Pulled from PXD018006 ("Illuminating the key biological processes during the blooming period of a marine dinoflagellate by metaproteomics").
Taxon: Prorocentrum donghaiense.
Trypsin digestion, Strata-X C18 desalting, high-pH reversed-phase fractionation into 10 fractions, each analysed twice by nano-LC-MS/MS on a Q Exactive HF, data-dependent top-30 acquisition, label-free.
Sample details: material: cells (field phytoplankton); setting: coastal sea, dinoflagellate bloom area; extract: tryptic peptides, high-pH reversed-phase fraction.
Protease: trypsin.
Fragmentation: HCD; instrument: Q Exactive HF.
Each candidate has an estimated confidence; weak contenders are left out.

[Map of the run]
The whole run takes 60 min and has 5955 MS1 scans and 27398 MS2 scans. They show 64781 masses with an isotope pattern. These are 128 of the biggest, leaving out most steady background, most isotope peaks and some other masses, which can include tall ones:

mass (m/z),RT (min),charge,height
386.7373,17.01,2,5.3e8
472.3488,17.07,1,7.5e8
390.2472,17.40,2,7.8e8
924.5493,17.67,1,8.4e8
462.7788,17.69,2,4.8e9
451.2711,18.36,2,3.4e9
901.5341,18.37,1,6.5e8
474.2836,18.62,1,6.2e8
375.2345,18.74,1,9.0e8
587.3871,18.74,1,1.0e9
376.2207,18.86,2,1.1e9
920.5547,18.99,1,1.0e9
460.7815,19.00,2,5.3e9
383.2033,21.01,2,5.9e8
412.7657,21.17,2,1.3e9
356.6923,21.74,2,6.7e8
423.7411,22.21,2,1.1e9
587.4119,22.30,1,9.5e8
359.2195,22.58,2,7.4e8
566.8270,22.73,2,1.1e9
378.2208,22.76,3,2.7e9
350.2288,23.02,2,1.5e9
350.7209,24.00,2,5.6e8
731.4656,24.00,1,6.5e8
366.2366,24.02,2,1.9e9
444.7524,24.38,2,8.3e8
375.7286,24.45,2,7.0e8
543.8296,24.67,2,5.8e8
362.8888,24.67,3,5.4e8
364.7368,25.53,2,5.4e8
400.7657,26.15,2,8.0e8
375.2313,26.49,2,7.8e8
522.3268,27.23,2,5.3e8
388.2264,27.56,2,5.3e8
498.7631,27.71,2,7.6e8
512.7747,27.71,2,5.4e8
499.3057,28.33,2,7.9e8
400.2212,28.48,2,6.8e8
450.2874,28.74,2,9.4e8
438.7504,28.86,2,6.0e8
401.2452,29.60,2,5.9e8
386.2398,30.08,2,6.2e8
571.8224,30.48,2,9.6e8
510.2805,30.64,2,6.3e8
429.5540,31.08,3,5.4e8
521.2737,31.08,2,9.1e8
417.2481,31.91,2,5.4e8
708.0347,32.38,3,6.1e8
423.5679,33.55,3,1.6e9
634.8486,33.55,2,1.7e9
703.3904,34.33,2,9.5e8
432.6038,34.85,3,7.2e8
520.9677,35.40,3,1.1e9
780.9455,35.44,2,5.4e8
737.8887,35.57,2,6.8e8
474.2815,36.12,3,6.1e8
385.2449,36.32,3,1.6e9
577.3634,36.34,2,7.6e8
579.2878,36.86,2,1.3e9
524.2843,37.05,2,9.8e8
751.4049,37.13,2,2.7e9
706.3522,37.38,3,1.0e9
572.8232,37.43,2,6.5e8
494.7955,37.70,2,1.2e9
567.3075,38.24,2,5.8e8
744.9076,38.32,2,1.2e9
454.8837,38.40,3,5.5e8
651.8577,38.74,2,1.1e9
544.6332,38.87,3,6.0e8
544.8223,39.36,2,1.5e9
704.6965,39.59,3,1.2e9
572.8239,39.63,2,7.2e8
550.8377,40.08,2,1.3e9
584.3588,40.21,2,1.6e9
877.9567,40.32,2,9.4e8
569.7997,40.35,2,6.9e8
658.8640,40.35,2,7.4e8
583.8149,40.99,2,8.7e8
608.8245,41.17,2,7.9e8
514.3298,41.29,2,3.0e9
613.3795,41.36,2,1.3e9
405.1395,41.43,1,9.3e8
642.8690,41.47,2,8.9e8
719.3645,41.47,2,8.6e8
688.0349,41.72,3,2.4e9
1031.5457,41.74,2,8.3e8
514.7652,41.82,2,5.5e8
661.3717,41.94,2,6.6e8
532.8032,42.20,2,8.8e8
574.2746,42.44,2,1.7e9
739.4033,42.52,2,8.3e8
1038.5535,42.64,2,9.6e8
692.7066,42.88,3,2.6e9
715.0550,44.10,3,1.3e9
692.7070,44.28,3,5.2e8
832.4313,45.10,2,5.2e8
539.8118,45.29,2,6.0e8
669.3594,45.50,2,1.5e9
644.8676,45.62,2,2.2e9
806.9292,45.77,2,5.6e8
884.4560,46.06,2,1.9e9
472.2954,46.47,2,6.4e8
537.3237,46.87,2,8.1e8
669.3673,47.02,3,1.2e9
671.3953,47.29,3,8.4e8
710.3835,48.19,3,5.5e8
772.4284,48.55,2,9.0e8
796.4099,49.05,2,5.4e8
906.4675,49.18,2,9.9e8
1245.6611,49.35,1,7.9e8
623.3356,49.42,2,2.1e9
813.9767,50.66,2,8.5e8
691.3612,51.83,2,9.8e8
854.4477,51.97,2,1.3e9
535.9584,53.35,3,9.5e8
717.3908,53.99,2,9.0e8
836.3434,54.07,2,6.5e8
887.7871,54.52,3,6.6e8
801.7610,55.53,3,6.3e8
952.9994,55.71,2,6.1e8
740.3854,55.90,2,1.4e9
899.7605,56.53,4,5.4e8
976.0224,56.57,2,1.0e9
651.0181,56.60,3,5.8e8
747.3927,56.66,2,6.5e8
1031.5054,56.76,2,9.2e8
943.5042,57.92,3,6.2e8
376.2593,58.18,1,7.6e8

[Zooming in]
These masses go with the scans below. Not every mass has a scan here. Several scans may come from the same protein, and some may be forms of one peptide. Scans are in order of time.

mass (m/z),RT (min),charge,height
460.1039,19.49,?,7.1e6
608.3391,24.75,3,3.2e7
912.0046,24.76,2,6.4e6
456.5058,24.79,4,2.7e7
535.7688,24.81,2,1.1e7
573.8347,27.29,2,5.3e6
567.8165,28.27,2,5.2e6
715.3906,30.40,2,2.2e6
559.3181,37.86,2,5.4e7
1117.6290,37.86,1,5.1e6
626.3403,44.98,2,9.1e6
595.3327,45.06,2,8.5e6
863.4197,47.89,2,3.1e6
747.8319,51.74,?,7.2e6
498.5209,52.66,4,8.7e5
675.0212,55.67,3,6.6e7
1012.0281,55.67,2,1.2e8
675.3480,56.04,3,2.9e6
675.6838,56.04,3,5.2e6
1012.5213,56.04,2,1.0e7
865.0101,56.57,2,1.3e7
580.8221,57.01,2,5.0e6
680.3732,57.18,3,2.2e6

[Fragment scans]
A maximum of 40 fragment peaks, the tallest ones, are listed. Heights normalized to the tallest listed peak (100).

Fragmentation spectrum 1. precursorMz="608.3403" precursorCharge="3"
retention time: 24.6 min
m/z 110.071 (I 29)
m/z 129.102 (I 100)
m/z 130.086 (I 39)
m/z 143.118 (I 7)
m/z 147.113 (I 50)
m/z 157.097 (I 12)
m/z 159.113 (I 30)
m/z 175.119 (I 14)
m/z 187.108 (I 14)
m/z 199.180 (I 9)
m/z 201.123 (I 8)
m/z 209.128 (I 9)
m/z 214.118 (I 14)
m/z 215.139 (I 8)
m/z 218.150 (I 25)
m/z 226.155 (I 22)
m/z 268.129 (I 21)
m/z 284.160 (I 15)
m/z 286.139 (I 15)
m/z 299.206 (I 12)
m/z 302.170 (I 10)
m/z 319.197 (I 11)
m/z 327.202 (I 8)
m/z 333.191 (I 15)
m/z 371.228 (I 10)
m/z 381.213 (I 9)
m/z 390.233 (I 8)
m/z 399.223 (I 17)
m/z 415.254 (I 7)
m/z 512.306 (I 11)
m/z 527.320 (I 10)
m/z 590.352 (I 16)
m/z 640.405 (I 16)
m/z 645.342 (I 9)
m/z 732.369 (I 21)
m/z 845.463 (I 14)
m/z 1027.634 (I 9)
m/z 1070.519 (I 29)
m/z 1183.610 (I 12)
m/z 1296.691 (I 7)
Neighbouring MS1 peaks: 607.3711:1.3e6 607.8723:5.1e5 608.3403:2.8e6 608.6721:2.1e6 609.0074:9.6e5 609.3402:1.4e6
Proposed sequence: KPSTILIGDGNHSLATAK
Reliability: 99%
Protein: DUF1015 domain-containing protein (PCOR1329_LOCUS25043, A0ABN9S343, Prorocentrum cordatum)
Assigned peaks:
  147.11 y1
  218.15 y2
  319.20 y3
  390.23 y4
  590.35 y6
  1070.52 y11
  1183.61 y12
  1296.69 y13
  226.16 b2
  157.10 b3²⁺
  527.32 b5
  640.41 b6
  129.10 y1-H2O
  130.09 y1-NH3
  201.12 y2-NH3
  302.17 y3-NH3
  187.11 y4-NH3²⁺
  209.13 b2-NH3
  215.14 TI internal
  268.13 PST-H2O internal
  286.14 PST internal
  399.22 PSTI internal
  415.25 STIL internal
  512.31 PSTIL internal
  110.07 H immonium

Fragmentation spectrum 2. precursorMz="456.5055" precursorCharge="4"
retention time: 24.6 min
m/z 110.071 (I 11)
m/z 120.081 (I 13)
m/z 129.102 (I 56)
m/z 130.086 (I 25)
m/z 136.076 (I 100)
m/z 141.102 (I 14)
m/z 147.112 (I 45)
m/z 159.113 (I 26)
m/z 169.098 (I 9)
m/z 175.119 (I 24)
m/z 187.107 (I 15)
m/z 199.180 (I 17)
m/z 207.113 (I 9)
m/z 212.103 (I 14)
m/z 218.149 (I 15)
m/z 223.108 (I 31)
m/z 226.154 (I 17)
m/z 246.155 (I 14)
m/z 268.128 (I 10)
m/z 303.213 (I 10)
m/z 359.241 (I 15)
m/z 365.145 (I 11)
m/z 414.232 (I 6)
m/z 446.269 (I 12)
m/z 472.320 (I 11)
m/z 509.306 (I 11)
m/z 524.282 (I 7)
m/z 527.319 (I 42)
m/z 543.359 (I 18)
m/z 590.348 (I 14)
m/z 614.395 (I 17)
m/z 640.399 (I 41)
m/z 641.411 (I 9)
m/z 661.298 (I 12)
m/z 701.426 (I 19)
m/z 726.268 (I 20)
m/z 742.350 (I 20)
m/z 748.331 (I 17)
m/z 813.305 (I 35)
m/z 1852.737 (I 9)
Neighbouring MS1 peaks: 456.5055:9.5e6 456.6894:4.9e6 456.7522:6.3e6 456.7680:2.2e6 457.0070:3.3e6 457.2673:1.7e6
Same neutral mass as scan 1, in a different charge state and at about the same time. Shared peaks include that scan's b2, b5, b6, y1, y2 and y6.
Proposed sequence: KPSTILIGDGNHSLATAK
Reliability: 90%
Protein: DUF1015 domain-containing protein (PCOR1329_LOCUS25043, A0ABN9S343, Prorocentrum cordatum)
Assigned peaks:
  147.11 y1
  218.15 y2
  590.35 y6
  226.15 b2
  414.23 b4
  527.32 b5
  640.40 b6
  129.10 y1-H2O
  130.09 y1-NH3
  187.11 y4-NH3²⁺
  509.31 b5-H2O
  110.07 H immonium

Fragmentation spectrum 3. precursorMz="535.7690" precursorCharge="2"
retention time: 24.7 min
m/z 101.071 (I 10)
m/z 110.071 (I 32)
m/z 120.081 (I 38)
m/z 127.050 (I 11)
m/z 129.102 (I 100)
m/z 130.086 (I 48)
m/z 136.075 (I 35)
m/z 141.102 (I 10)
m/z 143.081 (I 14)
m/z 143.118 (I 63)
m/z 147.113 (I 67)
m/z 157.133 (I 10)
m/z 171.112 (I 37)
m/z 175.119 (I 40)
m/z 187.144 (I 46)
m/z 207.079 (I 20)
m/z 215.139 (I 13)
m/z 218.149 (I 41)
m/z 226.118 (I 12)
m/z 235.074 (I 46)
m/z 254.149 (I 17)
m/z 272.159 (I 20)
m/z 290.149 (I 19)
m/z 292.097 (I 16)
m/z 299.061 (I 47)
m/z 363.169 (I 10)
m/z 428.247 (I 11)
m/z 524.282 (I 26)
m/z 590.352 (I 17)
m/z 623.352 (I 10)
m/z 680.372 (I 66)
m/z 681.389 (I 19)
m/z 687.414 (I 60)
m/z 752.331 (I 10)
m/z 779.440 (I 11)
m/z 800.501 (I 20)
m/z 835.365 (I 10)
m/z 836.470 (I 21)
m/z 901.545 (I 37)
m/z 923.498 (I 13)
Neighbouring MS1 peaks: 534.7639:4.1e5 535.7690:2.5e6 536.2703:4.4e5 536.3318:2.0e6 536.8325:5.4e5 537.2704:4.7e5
Relative to scan 2, this peptide measures about 752.47 Da lighter. The two peak together, so the shorter may have broken off the longer in the ion source. Shared peaks include scan 2's y1, y2 and y6.
Proposed sequence: GDGNHSLATAK
Reliability: 75%
Alternatives: none of these (confidence 25%)
Protein: DUF1015 domain-containing protein (PCOR1329_LOCUS25043, A0ABN9S343, Prorocentrum cordatum), if the peptide is right
Assigned peaks:
  147.11 y1
  218.15 y2
  590.35 y6
  752.33 b8
  129.10 y1-H2O
  130.09 y1-NH3
  835.37 b9-H2O
  110.07 H immonium

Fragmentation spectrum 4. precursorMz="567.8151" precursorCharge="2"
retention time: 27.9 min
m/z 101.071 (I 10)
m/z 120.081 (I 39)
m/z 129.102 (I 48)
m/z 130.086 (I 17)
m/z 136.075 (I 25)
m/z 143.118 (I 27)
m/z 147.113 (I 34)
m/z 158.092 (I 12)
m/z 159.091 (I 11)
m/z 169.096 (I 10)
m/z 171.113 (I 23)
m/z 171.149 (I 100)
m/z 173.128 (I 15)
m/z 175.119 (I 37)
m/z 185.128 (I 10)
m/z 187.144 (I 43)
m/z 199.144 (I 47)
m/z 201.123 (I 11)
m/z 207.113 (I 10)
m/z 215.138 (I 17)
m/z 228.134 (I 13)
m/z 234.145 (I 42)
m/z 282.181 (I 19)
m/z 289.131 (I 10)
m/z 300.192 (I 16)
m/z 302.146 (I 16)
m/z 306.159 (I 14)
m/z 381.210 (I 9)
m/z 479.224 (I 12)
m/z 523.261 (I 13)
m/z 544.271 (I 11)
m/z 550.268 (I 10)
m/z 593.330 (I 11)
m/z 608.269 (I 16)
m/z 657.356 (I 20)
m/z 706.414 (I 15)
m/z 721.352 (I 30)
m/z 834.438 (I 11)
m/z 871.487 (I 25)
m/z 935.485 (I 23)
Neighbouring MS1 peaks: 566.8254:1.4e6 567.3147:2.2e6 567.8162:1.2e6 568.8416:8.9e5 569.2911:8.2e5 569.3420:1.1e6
Proposed sequence: VVTLLENM(ox)AK with an M+1 precursor
Reliability: 99%
Protein: Uncharacterized protein (PCOR1329_LOCUS56986, A0ABN9VG44, Prorocentrum cordatum)
Assigned peaks:
  147.11 y1
  479.22 y4
  608.27 y5
  721.35 y6
  834.44 y7
  935.49 y8
  199.14 b2
  300.19 b3
  129.10 y1-H2O
  130.09 y1-NH3
  201.12 y2-NH3
  544.27 y5-CH4SO
  657.36 y6-CH4SO
  871.49 y8-CH4SO
  282.18 b3-H2O
  171.15 a2

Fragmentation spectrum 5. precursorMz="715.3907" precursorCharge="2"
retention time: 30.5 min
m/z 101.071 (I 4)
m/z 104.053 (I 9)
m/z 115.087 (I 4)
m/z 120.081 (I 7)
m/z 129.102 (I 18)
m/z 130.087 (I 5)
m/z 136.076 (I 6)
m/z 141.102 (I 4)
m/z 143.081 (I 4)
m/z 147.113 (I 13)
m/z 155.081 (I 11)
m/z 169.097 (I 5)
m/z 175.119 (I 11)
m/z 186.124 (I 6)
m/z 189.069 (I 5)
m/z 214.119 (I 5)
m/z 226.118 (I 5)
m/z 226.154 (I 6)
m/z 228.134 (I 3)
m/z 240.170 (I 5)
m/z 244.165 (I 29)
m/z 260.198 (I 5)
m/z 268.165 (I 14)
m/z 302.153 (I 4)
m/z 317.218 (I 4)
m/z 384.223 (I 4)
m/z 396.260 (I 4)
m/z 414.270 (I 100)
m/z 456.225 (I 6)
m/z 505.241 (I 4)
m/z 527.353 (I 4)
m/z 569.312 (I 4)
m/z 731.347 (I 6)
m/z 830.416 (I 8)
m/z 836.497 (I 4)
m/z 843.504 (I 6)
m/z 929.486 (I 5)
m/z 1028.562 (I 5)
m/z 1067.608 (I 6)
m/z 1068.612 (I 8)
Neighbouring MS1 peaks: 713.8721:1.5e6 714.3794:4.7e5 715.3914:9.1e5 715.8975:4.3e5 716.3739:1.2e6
Proposed sequence: (pyro)-QLGPSGAHVVVGTPK
Reliability: 99%
Protein: Helicase ATP-binding domain-containing protein (PCOR1329_LOCUS60908, A0ABN9VWY3, Prorocentrum cordatum)
Assigned peaks:
  147.11 y1
  244.17 y2
  836.50 y8
  731.35 b8
  830.42 b9
  929.49 b10
  129.10 y1-H2O
  130.09 y1-NH3
  226.15 y2-H2O
  384.22 y4-H2O
  505.24 b6-H2O
  268.17 LGP internal
  101.07 Q immonium

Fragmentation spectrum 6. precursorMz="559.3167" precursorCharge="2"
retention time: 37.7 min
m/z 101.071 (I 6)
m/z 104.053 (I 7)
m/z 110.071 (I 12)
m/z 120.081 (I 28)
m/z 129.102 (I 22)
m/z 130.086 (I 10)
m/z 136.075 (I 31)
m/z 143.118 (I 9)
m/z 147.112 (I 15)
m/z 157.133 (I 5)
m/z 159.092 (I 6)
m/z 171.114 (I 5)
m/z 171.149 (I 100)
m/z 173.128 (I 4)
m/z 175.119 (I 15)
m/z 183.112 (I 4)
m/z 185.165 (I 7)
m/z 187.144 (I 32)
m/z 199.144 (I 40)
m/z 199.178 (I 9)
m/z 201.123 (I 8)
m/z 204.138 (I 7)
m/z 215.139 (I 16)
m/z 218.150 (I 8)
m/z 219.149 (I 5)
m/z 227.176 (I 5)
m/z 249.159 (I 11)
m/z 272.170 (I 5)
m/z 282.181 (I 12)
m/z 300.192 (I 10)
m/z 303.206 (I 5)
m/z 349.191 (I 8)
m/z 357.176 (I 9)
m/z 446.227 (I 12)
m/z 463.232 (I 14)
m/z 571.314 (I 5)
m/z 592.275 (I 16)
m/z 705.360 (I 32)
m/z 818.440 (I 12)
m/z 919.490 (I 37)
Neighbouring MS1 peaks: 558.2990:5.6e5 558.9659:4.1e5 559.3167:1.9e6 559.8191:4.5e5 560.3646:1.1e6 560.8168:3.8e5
Proposed sequence: VVTLLENMAK
Reliability: 99%
Protein: Uncharacterized protein (PCOR1329_LOCUS56986, A0ABN9VG44, Prorocentrum cordatum)
Assigned peaks:
  147.11 y1
  218.15 y2
  349.19 y3
  463.23 y4
  592.28 y5
  705.36 y6
  818.44 y7
  919.49 y8
  199.14 b2
  300.19 b3
  129.10 y1-H2O
  130.09 y1-NH3
  201.12 y2-NH3
  282.18 b3-H2O
  171.15 a2
  187.14 TL-CO internal
  199.18 LL-CO internal
  215.14 TL internal
  227.18 LL internal
  357.18 LEN internal
  104.05 M immonium

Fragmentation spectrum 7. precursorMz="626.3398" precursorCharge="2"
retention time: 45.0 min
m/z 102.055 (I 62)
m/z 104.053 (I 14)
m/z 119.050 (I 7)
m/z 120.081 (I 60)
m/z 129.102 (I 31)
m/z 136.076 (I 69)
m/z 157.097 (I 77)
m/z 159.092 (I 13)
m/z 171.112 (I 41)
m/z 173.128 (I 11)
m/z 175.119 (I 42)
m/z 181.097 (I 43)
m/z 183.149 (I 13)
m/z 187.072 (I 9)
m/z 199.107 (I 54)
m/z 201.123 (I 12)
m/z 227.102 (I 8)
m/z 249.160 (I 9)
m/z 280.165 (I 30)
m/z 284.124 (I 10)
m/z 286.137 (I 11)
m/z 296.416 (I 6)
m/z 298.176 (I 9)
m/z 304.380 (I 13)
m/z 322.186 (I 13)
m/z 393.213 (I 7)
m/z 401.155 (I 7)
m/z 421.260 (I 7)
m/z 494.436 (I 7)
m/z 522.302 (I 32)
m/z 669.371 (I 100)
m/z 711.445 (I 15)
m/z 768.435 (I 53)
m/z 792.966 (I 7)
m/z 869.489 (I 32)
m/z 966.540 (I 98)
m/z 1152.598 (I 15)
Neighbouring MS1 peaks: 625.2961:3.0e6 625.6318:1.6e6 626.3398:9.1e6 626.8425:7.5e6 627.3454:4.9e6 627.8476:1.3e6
Proposed sequence: VGEPTVFTVFR
Reliability: 99%
Protein: Protease Do-like PDZ domain-containing protein (PCOR1329_LOCUS14260, A0ABN9QRA9, Prorocentrum cordatum)
Assigned peaks:
  175.12 y1
  322.19 y2
  421.26 y3
  522.30 y4
  669.37 y5
  768.44 y6
  869.49 y7
  966.54 y8
  1152.60 y10
  157.10 b2
  286.14 b3
  129.10 a2
  171.11 PT-CO internal
  173.13 TV-CO internal
  181.10 PT-H2O internal
  187.07 GE internal
  199.11 PT internal
  201.12 TV internal
  227.10 EP internal
  280.17 PTV-H2O internal
  284.12 GEP internal
  298.18 PTV internal
  102.06 E immonium
  120.08 F immonium

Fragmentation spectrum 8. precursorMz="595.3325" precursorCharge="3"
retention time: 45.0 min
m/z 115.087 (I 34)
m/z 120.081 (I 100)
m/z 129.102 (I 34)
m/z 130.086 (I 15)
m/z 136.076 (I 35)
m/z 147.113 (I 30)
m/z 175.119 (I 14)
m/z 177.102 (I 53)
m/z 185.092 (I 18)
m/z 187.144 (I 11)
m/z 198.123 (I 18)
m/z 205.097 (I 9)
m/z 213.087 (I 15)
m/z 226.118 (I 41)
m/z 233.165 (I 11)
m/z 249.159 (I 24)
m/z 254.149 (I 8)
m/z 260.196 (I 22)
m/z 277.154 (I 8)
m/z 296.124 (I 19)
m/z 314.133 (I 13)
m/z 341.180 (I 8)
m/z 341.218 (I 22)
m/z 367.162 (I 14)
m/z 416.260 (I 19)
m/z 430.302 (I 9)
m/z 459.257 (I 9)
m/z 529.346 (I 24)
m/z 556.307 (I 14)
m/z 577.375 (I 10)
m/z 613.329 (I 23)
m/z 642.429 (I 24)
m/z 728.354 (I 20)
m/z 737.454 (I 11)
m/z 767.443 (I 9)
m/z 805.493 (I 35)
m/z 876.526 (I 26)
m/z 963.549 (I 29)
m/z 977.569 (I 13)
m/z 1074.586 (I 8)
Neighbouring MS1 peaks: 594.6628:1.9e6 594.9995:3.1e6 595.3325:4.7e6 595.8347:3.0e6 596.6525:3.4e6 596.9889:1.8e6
Proposed sequence: GFPDKLGLLLDGPPGTGK with an M+2 precursor
Reliability: 90%
Protein: ATPase AAA-type core domain-containing protein (PCOR1329_LOCUS21034, A0ABN9RMB0, Prorocentrum cordatum)
Assigned peaks:
  147.11 y1
  459.26 y5
  556.31 y6
  613.33 y7
  728.35 y8
  205.10 b2
  129.10 y1-H2O
  130.09 y1-NH3
  177.10 a2
  341.18 PDK internal
  367.16 DGPP internal
  120.08 F immonium

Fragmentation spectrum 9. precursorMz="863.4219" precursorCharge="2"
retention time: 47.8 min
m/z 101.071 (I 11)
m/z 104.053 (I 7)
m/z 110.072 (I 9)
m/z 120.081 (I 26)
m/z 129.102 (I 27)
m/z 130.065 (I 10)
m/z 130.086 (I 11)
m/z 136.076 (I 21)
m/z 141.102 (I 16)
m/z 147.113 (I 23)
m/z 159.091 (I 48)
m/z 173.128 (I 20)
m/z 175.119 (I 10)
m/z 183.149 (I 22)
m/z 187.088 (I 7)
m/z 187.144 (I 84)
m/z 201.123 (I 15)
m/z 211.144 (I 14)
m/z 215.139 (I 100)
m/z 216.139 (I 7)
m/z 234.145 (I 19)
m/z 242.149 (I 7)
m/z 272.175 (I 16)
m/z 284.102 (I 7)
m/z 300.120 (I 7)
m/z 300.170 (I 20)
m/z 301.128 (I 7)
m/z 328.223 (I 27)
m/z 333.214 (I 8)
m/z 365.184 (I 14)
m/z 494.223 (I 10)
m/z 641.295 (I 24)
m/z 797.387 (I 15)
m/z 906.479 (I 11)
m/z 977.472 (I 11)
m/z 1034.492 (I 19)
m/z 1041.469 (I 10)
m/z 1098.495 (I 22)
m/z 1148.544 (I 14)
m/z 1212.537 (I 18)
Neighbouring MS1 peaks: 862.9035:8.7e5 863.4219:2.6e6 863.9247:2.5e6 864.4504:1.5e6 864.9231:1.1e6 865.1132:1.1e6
Proposed sequence: TILWNGPM(ox)GVFEMSK
Reliability: 99%
Protein: Phosphoglycerate kinase (PCOR1329_LOCUS60961, A0ABN9VWM9, Prorocentrum cordatum)
Assigned peaks:
  147.11 y1
  234.15 y2
  365.18 y3
  494.22 y4
  641.30 y5
  797.39 y7
  1041.47 y9
  1098.50 y10
  1212.54 y11
  215.14 b2
  328.22 b3
  129.10 y1-H2O
  130.09 y1-NH3
  977.47 y9-CH4SO
  1034.49 y10-CH4SO
  1148.54 y11-CH4SO
  187.14 a2
  272.18 LW-CO internal
  300.17 LW internal
  301.13 WN internal
  104.05 M immonium
  120.08 F immonium
  159.09 W immonium

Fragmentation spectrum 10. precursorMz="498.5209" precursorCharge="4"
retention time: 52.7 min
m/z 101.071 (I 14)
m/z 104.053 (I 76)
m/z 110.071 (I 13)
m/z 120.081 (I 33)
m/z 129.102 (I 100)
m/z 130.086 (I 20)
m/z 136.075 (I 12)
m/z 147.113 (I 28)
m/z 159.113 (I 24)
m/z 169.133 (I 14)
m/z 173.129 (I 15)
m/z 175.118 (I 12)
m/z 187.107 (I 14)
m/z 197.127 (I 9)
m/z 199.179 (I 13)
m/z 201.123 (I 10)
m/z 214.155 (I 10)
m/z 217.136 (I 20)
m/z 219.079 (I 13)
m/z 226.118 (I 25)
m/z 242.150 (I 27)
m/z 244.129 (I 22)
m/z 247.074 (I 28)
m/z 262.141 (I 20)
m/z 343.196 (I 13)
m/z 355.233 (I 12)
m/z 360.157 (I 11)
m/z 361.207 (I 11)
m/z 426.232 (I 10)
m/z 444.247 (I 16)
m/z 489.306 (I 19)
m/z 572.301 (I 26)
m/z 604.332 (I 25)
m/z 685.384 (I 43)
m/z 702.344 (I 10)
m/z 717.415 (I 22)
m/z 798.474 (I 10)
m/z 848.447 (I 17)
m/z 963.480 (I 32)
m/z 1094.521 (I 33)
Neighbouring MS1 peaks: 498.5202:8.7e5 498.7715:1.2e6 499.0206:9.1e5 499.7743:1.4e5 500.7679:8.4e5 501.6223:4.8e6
Proposed sequence: VSDKIQLIMN(deam)MLDKVDK
Reliability: 98%
Protein: Phosphoglycerate kinase (PCOR1329_LOCUS60961, A0ABN9VWM9, Prorocentrum cordatum) (or a close relative)
Assigned peaks:
  147.11 y1
  262.14 y2
  361.21 y3
  489.31 y4
  604.33 y5
  717.42 y6
  848.45 y7
  963.48 y8
  1094.52 y9
  187.11 b2
  572.30 b10²⁺
  129.10 y1-H2O
  130.09 y1-NH3
  244.13 y2-H2O
  343.20 y3-H2O
  159.11 a2
  214.16 IQ-CO internal
  219.08 MN(deam)-CO internal
  242.15 IQ internal
  247.07 MN(deam) internal
  355.23 IQL internal
  360.16 IMN(deam) internal
  444.25 SDKI internal
  101.07 Q immonium
  104.05 M immonium

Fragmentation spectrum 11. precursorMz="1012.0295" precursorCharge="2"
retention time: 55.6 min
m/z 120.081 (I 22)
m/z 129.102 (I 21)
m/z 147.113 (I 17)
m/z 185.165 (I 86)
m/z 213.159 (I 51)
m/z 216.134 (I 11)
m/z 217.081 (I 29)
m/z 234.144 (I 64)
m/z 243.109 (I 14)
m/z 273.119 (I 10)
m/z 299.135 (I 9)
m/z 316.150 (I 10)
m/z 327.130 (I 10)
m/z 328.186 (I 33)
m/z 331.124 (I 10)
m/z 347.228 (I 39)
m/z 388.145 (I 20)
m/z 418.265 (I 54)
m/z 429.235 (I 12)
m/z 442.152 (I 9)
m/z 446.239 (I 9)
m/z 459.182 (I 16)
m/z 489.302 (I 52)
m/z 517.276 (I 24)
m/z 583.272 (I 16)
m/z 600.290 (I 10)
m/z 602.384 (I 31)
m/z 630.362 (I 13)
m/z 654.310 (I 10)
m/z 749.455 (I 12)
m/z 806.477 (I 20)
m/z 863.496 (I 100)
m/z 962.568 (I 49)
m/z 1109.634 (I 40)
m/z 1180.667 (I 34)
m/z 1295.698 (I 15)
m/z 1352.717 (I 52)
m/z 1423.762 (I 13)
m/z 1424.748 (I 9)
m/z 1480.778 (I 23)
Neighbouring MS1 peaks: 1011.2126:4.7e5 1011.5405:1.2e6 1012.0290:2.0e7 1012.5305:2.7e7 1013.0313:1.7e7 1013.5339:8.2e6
Proposed sequence: IVDTNGAGDAFVGGFLAALSK
Reliability: 99%
Protein: Adenosine kinase (PCOR1329_LOCUS30854, A0ABN9SMF7, Prorocentrum cordatum)
Assigned peaks:
  147.11 y1
  234.14 y2
  347.23 y3
  418.27 y4
  489.30 y5
  602.38 y6
  749.46 y7
  806.48 y8
  863.50 y9
  962.57 y10
  1109.63 y11
  1180.67 y12
  1295.70 y13
  1352.72 y14
  1423.76 y15
  1480.78 y16
  213.16 b2
  328.19 b3
  429.24 b4
  129.10 y1-H2O
  216.13 y2-H2O
  583.27 b6-NH3
  654.31 b7-NH3
  185.17 a2
  217.08 DT internal
  243.11 NGA internal
  273.12 TNG internal
  316.15 VDT internal
  331.12 DTN internal
  388.15 DTNG internal
  120.08 F immonium

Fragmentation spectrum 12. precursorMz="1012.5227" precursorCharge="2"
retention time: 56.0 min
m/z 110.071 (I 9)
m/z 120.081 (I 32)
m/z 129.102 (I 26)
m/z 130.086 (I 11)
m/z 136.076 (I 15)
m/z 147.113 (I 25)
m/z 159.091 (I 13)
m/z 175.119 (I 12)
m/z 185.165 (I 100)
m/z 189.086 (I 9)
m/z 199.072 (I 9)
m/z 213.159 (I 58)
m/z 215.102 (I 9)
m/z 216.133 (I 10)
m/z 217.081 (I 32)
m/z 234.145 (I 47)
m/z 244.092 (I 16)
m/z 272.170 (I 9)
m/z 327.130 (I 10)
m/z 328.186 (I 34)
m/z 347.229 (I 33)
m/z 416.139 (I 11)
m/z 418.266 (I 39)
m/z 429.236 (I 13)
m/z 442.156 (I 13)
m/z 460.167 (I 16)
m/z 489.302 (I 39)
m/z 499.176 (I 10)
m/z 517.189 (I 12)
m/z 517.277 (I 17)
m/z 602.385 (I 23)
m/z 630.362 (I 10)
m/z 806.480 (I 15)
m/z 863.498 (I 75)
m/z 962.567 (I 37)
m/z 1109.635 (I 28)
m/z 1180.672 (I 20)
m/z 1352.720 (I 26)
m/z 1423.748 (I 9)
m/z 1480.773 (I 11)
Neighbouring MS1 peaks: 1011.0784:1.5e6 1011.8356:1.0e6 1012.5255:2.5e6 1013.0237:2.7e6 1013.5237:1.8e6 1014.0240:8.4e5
Against scan 11, this peptide measures about 0.99 Da heavier. Shared peaks include scan 11's y8, y9, y10, y11, y12, y14, y15 and y16.
Proposed sequence: IVDTN(deam)GAGDAFVGGFLAALSK
Reliability: 95%
Protein: Adenosine kinase (PCOR1329_LOCUS30854, A0ABN9SMF7, Prorocentrum cordatum)
Assigned peaks:
  147.11 y1
  234.15 y2
  347.23 y3
  418.27 y4
  489.30 y5
  602.39 y6
  806.48 y8
  863.50 y9
  962.57 y10
  1109.64 y11
  1180.67 y12
  1352.72 y14
  1423.75 y15
  1480.77 y16
  213.16 b2
  328.19 b3
  429.24 b4
  129.10 y1-H2O
  130.09 y1-NH3
  216.13 y2-H2O
  185.17 a2
  189.09 DT-CO internal
  199.07 DT-H2O internal
  215.10 VD internal
  217.08 DT internal
  244.09 N(deam)GA internal
  120.08 F immonium

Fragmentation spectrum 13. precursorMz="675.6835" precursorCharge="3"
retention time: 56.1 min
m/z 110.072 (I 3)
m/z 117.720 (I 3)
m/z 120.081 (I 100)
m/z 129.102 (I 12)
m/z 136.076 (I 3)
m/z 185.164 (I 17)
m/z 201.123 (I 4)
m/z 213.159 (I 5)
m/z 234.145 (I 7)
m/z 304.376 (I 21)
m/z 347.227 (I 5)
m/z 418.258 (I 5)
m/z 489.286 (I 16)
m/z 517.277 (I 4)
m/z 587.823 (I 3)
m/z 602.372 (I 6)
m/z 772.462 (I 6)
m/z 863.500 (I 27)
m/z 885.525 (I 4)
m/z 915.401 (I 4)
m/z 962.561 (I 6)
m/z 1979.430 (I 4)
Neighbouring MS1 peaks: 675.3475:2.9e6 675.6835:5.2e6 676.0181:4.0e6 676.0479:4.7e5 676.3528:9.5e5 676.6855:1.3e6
Proposed sequence: IVDTN(deam)GAGDAFVGGFLAALSK with an M+1 precursor
Reliability: 90%
Protein: Adenosine kinase (PCOR1329_LOCUS30854, A0ABN9SMF7, Prorocentrum cordatum)
Assigned peaks:
  234.15 y2
  347.23 y3
  863.50 y9
  962.56 y10
  213.16 b2
  915.40 b10
  129.10 y1-H2O
  201.12 y4-NH3²⁺
  185.16 a2
  120.08 F immonium

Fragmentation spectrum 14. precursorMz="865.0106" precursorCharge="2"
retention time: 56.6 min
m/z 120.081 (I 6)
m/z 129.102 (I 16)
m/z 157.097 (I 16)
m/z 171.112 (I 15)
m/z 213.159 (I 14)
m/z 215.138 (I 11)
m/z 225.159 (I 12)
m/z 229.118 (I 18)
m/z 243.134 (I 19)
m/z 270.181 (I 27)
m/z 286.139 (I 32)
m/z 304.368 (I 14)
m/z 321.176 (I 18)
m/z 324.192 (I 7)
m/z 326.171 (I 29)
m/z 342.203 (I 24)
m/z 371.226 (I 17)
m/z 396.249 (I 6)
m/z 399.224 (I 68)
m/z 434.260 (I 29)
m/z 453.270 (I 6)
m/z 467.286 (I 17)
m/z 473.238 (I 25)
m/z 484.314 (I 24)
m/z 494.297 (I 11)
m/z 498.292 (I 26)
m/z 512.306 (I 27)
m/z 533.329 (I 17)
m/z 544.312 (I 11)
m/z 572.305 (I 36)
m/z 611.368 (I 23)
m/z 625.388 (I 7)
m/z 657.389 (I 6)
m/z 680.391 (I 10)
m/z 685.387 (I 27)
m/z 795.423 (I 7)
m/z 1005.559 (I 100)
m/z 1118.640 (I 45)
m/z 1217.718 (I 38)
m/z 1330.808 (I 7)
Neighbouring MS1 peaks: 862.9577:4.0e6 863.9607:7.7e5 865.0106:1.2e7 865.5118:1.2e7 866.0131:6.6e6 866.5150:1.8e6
Proposed sequence: no reliable match

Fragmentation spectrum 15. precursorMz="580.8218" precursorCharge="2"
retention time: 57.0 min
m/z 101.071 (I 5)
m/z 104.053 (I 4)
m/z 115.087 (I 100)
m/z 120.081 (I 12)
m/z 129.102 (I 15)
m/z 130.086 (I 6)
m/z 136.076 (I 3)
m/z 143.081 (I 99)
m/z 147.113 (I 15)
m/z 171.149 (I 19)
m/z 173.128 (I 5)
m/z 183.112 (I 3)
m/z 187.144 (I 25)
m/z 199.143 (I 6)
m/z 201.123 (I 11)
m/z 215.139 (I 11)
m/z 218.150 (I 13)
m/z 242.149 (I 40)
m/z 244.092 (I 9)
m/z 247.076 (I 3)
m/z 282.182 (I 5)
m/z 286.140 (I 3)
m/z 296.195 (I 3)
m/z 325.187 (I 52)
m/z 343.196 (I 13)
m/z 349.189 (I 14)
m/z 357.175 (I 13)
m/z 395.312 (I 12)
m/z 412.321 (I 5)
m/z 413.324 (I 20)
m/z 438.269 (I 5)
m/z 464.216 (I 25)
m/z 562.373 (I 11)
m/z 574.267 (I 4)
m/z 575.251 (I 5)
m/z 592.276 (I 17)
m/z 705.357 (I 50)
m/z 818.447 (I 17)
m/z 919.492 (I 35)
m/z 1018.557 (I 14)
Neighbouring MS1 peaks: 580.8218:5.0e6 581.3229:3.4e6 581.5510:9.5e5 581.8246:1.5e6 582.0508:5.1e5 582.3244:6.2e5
Relative to scan 6, this peptide measures about 43.01 Da heavier. The peaks in common include that scan's y1, y2, y3, y5, y6, y7 and y8. Shifted by that mass: scan 6's b2 to 242.15, b3 to 343.20.
Proposed sequence: (carb)-VVTLLENMAK
Reliability: 90%
Protein: Uncharacterized protein (PCOR1329_LOCUS56986, A0ABN9VG44, Prorocentrum cordatum)
Assigned peaks:
  147.11 y1
  218.15 y2
  349.19 y3
  592.28 y5
  705.36 y6
  818.45 y7
  919.49 y8
  1018.56 y9
  143.08 b1
  242.15 b2
  343.20 b3
  129.10 y1-H2O
  130.09 y1-NH3
  201.12 y2-NH3
  574.27 y5-H2O
  575.25 y5-NH3
  325.19 b3-H2O
  438.27 b4-H2O
  115.09 a1
  187.14 TL-CO internal
  215.14 TL internal
  244.09 EN internal
  357.18 LEN internal
  104.05 M immonium

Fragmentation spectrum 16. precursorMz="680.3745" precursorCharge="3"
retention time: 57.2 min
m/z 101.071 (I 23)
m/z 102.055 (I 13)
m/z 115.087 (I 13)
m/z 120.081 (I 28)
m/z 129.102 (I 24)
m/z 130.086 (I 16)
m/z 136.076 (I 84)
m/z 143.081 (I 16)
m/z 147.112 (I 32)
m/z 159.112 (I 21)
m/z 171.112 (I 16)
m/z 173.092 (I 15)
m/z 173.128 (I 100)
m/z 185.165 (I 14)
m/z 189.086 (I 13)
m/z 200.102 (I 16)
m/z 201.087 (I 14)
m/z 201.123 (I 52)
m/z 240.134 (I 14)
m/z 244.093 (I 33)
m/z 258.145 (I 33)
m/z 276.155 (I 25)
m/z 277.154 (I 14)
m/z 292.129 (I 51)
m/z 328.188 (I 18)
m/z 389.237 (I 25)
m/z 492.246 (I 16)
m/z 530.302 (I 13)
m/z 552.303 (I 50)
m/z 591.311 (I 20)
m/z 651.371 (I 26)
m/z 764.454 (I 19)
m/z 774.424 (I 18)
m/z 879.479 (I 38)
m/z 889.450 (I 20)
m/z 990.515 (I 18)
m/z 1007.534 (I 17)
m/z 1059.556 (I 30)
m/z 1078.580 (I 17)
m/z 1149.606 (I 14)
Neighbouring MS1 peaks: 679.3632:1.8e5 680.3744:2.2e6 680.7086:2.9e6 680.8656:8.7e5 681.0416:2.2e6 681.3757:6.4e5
Proposed sequence: SLYQVLSVAAQDLVYLEK
Reliability: 99%
Protein: Transmembrane protein 147 (PCOR1329_LOCUS80683, A0ABN9XXE4, Prorocentrum cordatum)
Assigned peaks:
  147.11 y1
  276.16 y2
  389.24 y3
  552.30 y4
  651.37 y5
  764.45 y6
  879.48 y7
  1007.53 y8
  1078.58 y9
  1149.61 y10
  774.42 y14²⁺
  201.12 b2
  492.25 b4
  591.31 b5
  129.10 y1-H2O
  130.09 y1-NH3
  258.15 y2-H2O
  990.52 y8-NH3
  173.13 a2
  115.09 AA-CO internal
  143.08 AA internal
  171.11 VA internal
  200.10 AQ internal
  244.09 QD internal
  277.15 LY internal
  292.13 YQ internal
  328.19 DLV internal
  101.07 Q immonium
  102.06 E immonium
  136.08 Y immonium

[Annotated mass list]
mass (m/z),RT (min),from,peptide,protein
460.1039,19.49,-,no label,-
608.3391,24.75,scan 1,KPSTILIGDGNHSLATAK,DUF1015 domain-containing protein (A0ABN9S343)
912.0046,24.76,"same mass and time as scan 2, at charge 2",KPSTILIGDGNHSLATAK,DUF1015 domain-containing protein (A0ABN9S343)
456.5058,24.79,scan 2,KPSTILIGDGNHSLATAK,DUF1015 domain-containing protein (A0ABN9S343)
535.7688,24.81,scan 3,GDGNHSLATAK (uncertain),"DUF1015 domain-containing protein (A0ABN9S343), if the peptide is right"
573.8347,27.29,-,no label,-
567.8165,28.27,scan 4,VVTLLENM(ox)AK with an M+1 precursor,Uncharacterized protein (A0ABN9VG44)
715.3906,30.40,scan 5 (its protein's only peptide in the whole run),(pyro)-QLGPSGAHVVVGTPK,Helicase ATP-binding domain-containing protein (A0ABN9VWY3) (rests on one peptide)
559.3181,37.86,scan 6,VVTLLENMAK,Uncharacterized protein (A0ABN9VG44)
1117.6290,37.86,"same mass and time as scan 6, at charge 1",VVTLLENMAK,Uncharacterized protein (A0ABN9VG44)
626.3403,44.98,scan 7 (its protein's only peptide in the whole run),VGEPTVFTVFR,Protease Do-like PDZ domain-containing protein (A0ABN9QRA9) (rests on one peptide)
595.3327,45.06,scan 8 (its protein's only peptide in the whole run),GFPDKLGLLLDGPPGTGK with an M+2 precursor,ATPase AAA-type core domain-containing protein (A0ABN9RMB0) (rests on one peptide)
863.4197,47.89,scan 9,TILWNGPM(ox)GVFEMSK,Phosphoglycerate kinase (A0ABN9VWM9)
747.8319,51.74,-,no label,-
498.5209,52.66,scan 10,VSDKIQLIMN(deam)MLDKVDK,Phosphoglycerate kinase (A0ABN9VWM9) (or a close relative)
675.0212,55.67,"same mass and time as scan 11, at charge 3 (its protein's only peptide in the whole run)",IVDTNGAGDAFVGGFLAALSK,Adenosine kinase (A0ABN9SMF7) (rests on one peptide)
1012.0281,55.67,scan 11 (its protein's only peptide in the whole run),IVDTNGAGDAFVGGFLAALSK,Adenosine kinase (A0ABN9SMF7) (rests on one peptide)
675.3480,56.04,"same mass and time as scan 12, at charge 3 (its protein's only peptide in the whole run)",IVDTN(deam)GAGDAFVGGFLAALSK,Adenosine kinase (A0ABN9SMF7) (rests on one peptide)
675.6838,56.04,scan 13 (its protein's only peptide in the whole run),IVDTN(deam)GAGDAFVGGFLAALSK with an M+1 precursor,Adenosine kinase (A0ABN9SMF7) (rests on one peptide)
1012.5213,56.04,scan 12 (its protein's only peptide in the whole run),IVDTN(deam)GAGDAFVGGFLAALSK,Adenosine kinase (A0ABN9SMF7) (rests on one peptide)
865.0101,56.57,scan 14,no label,-
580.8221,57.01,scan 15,(carb)-VVTLLENMAK,Uncharacterized protein (A0ABN9VG44)
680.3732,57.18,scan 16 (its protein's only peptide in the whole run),SLYQVLSVAAQDLVYLEK,Transmembrane protein 147 (A0ABN9XXE4) (rests on one peptide)

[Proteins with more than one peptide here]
- Scans 9 and 10: 2 peptides of Phosphoglycerate kinase (PCOR1329_LOCUS60961, A0ABN9VWM9, Prorocentrum cordatum). These scans cover residues 245-261 and 361-375 of its 458 residues. 1 of the peptides could also come from a close relative.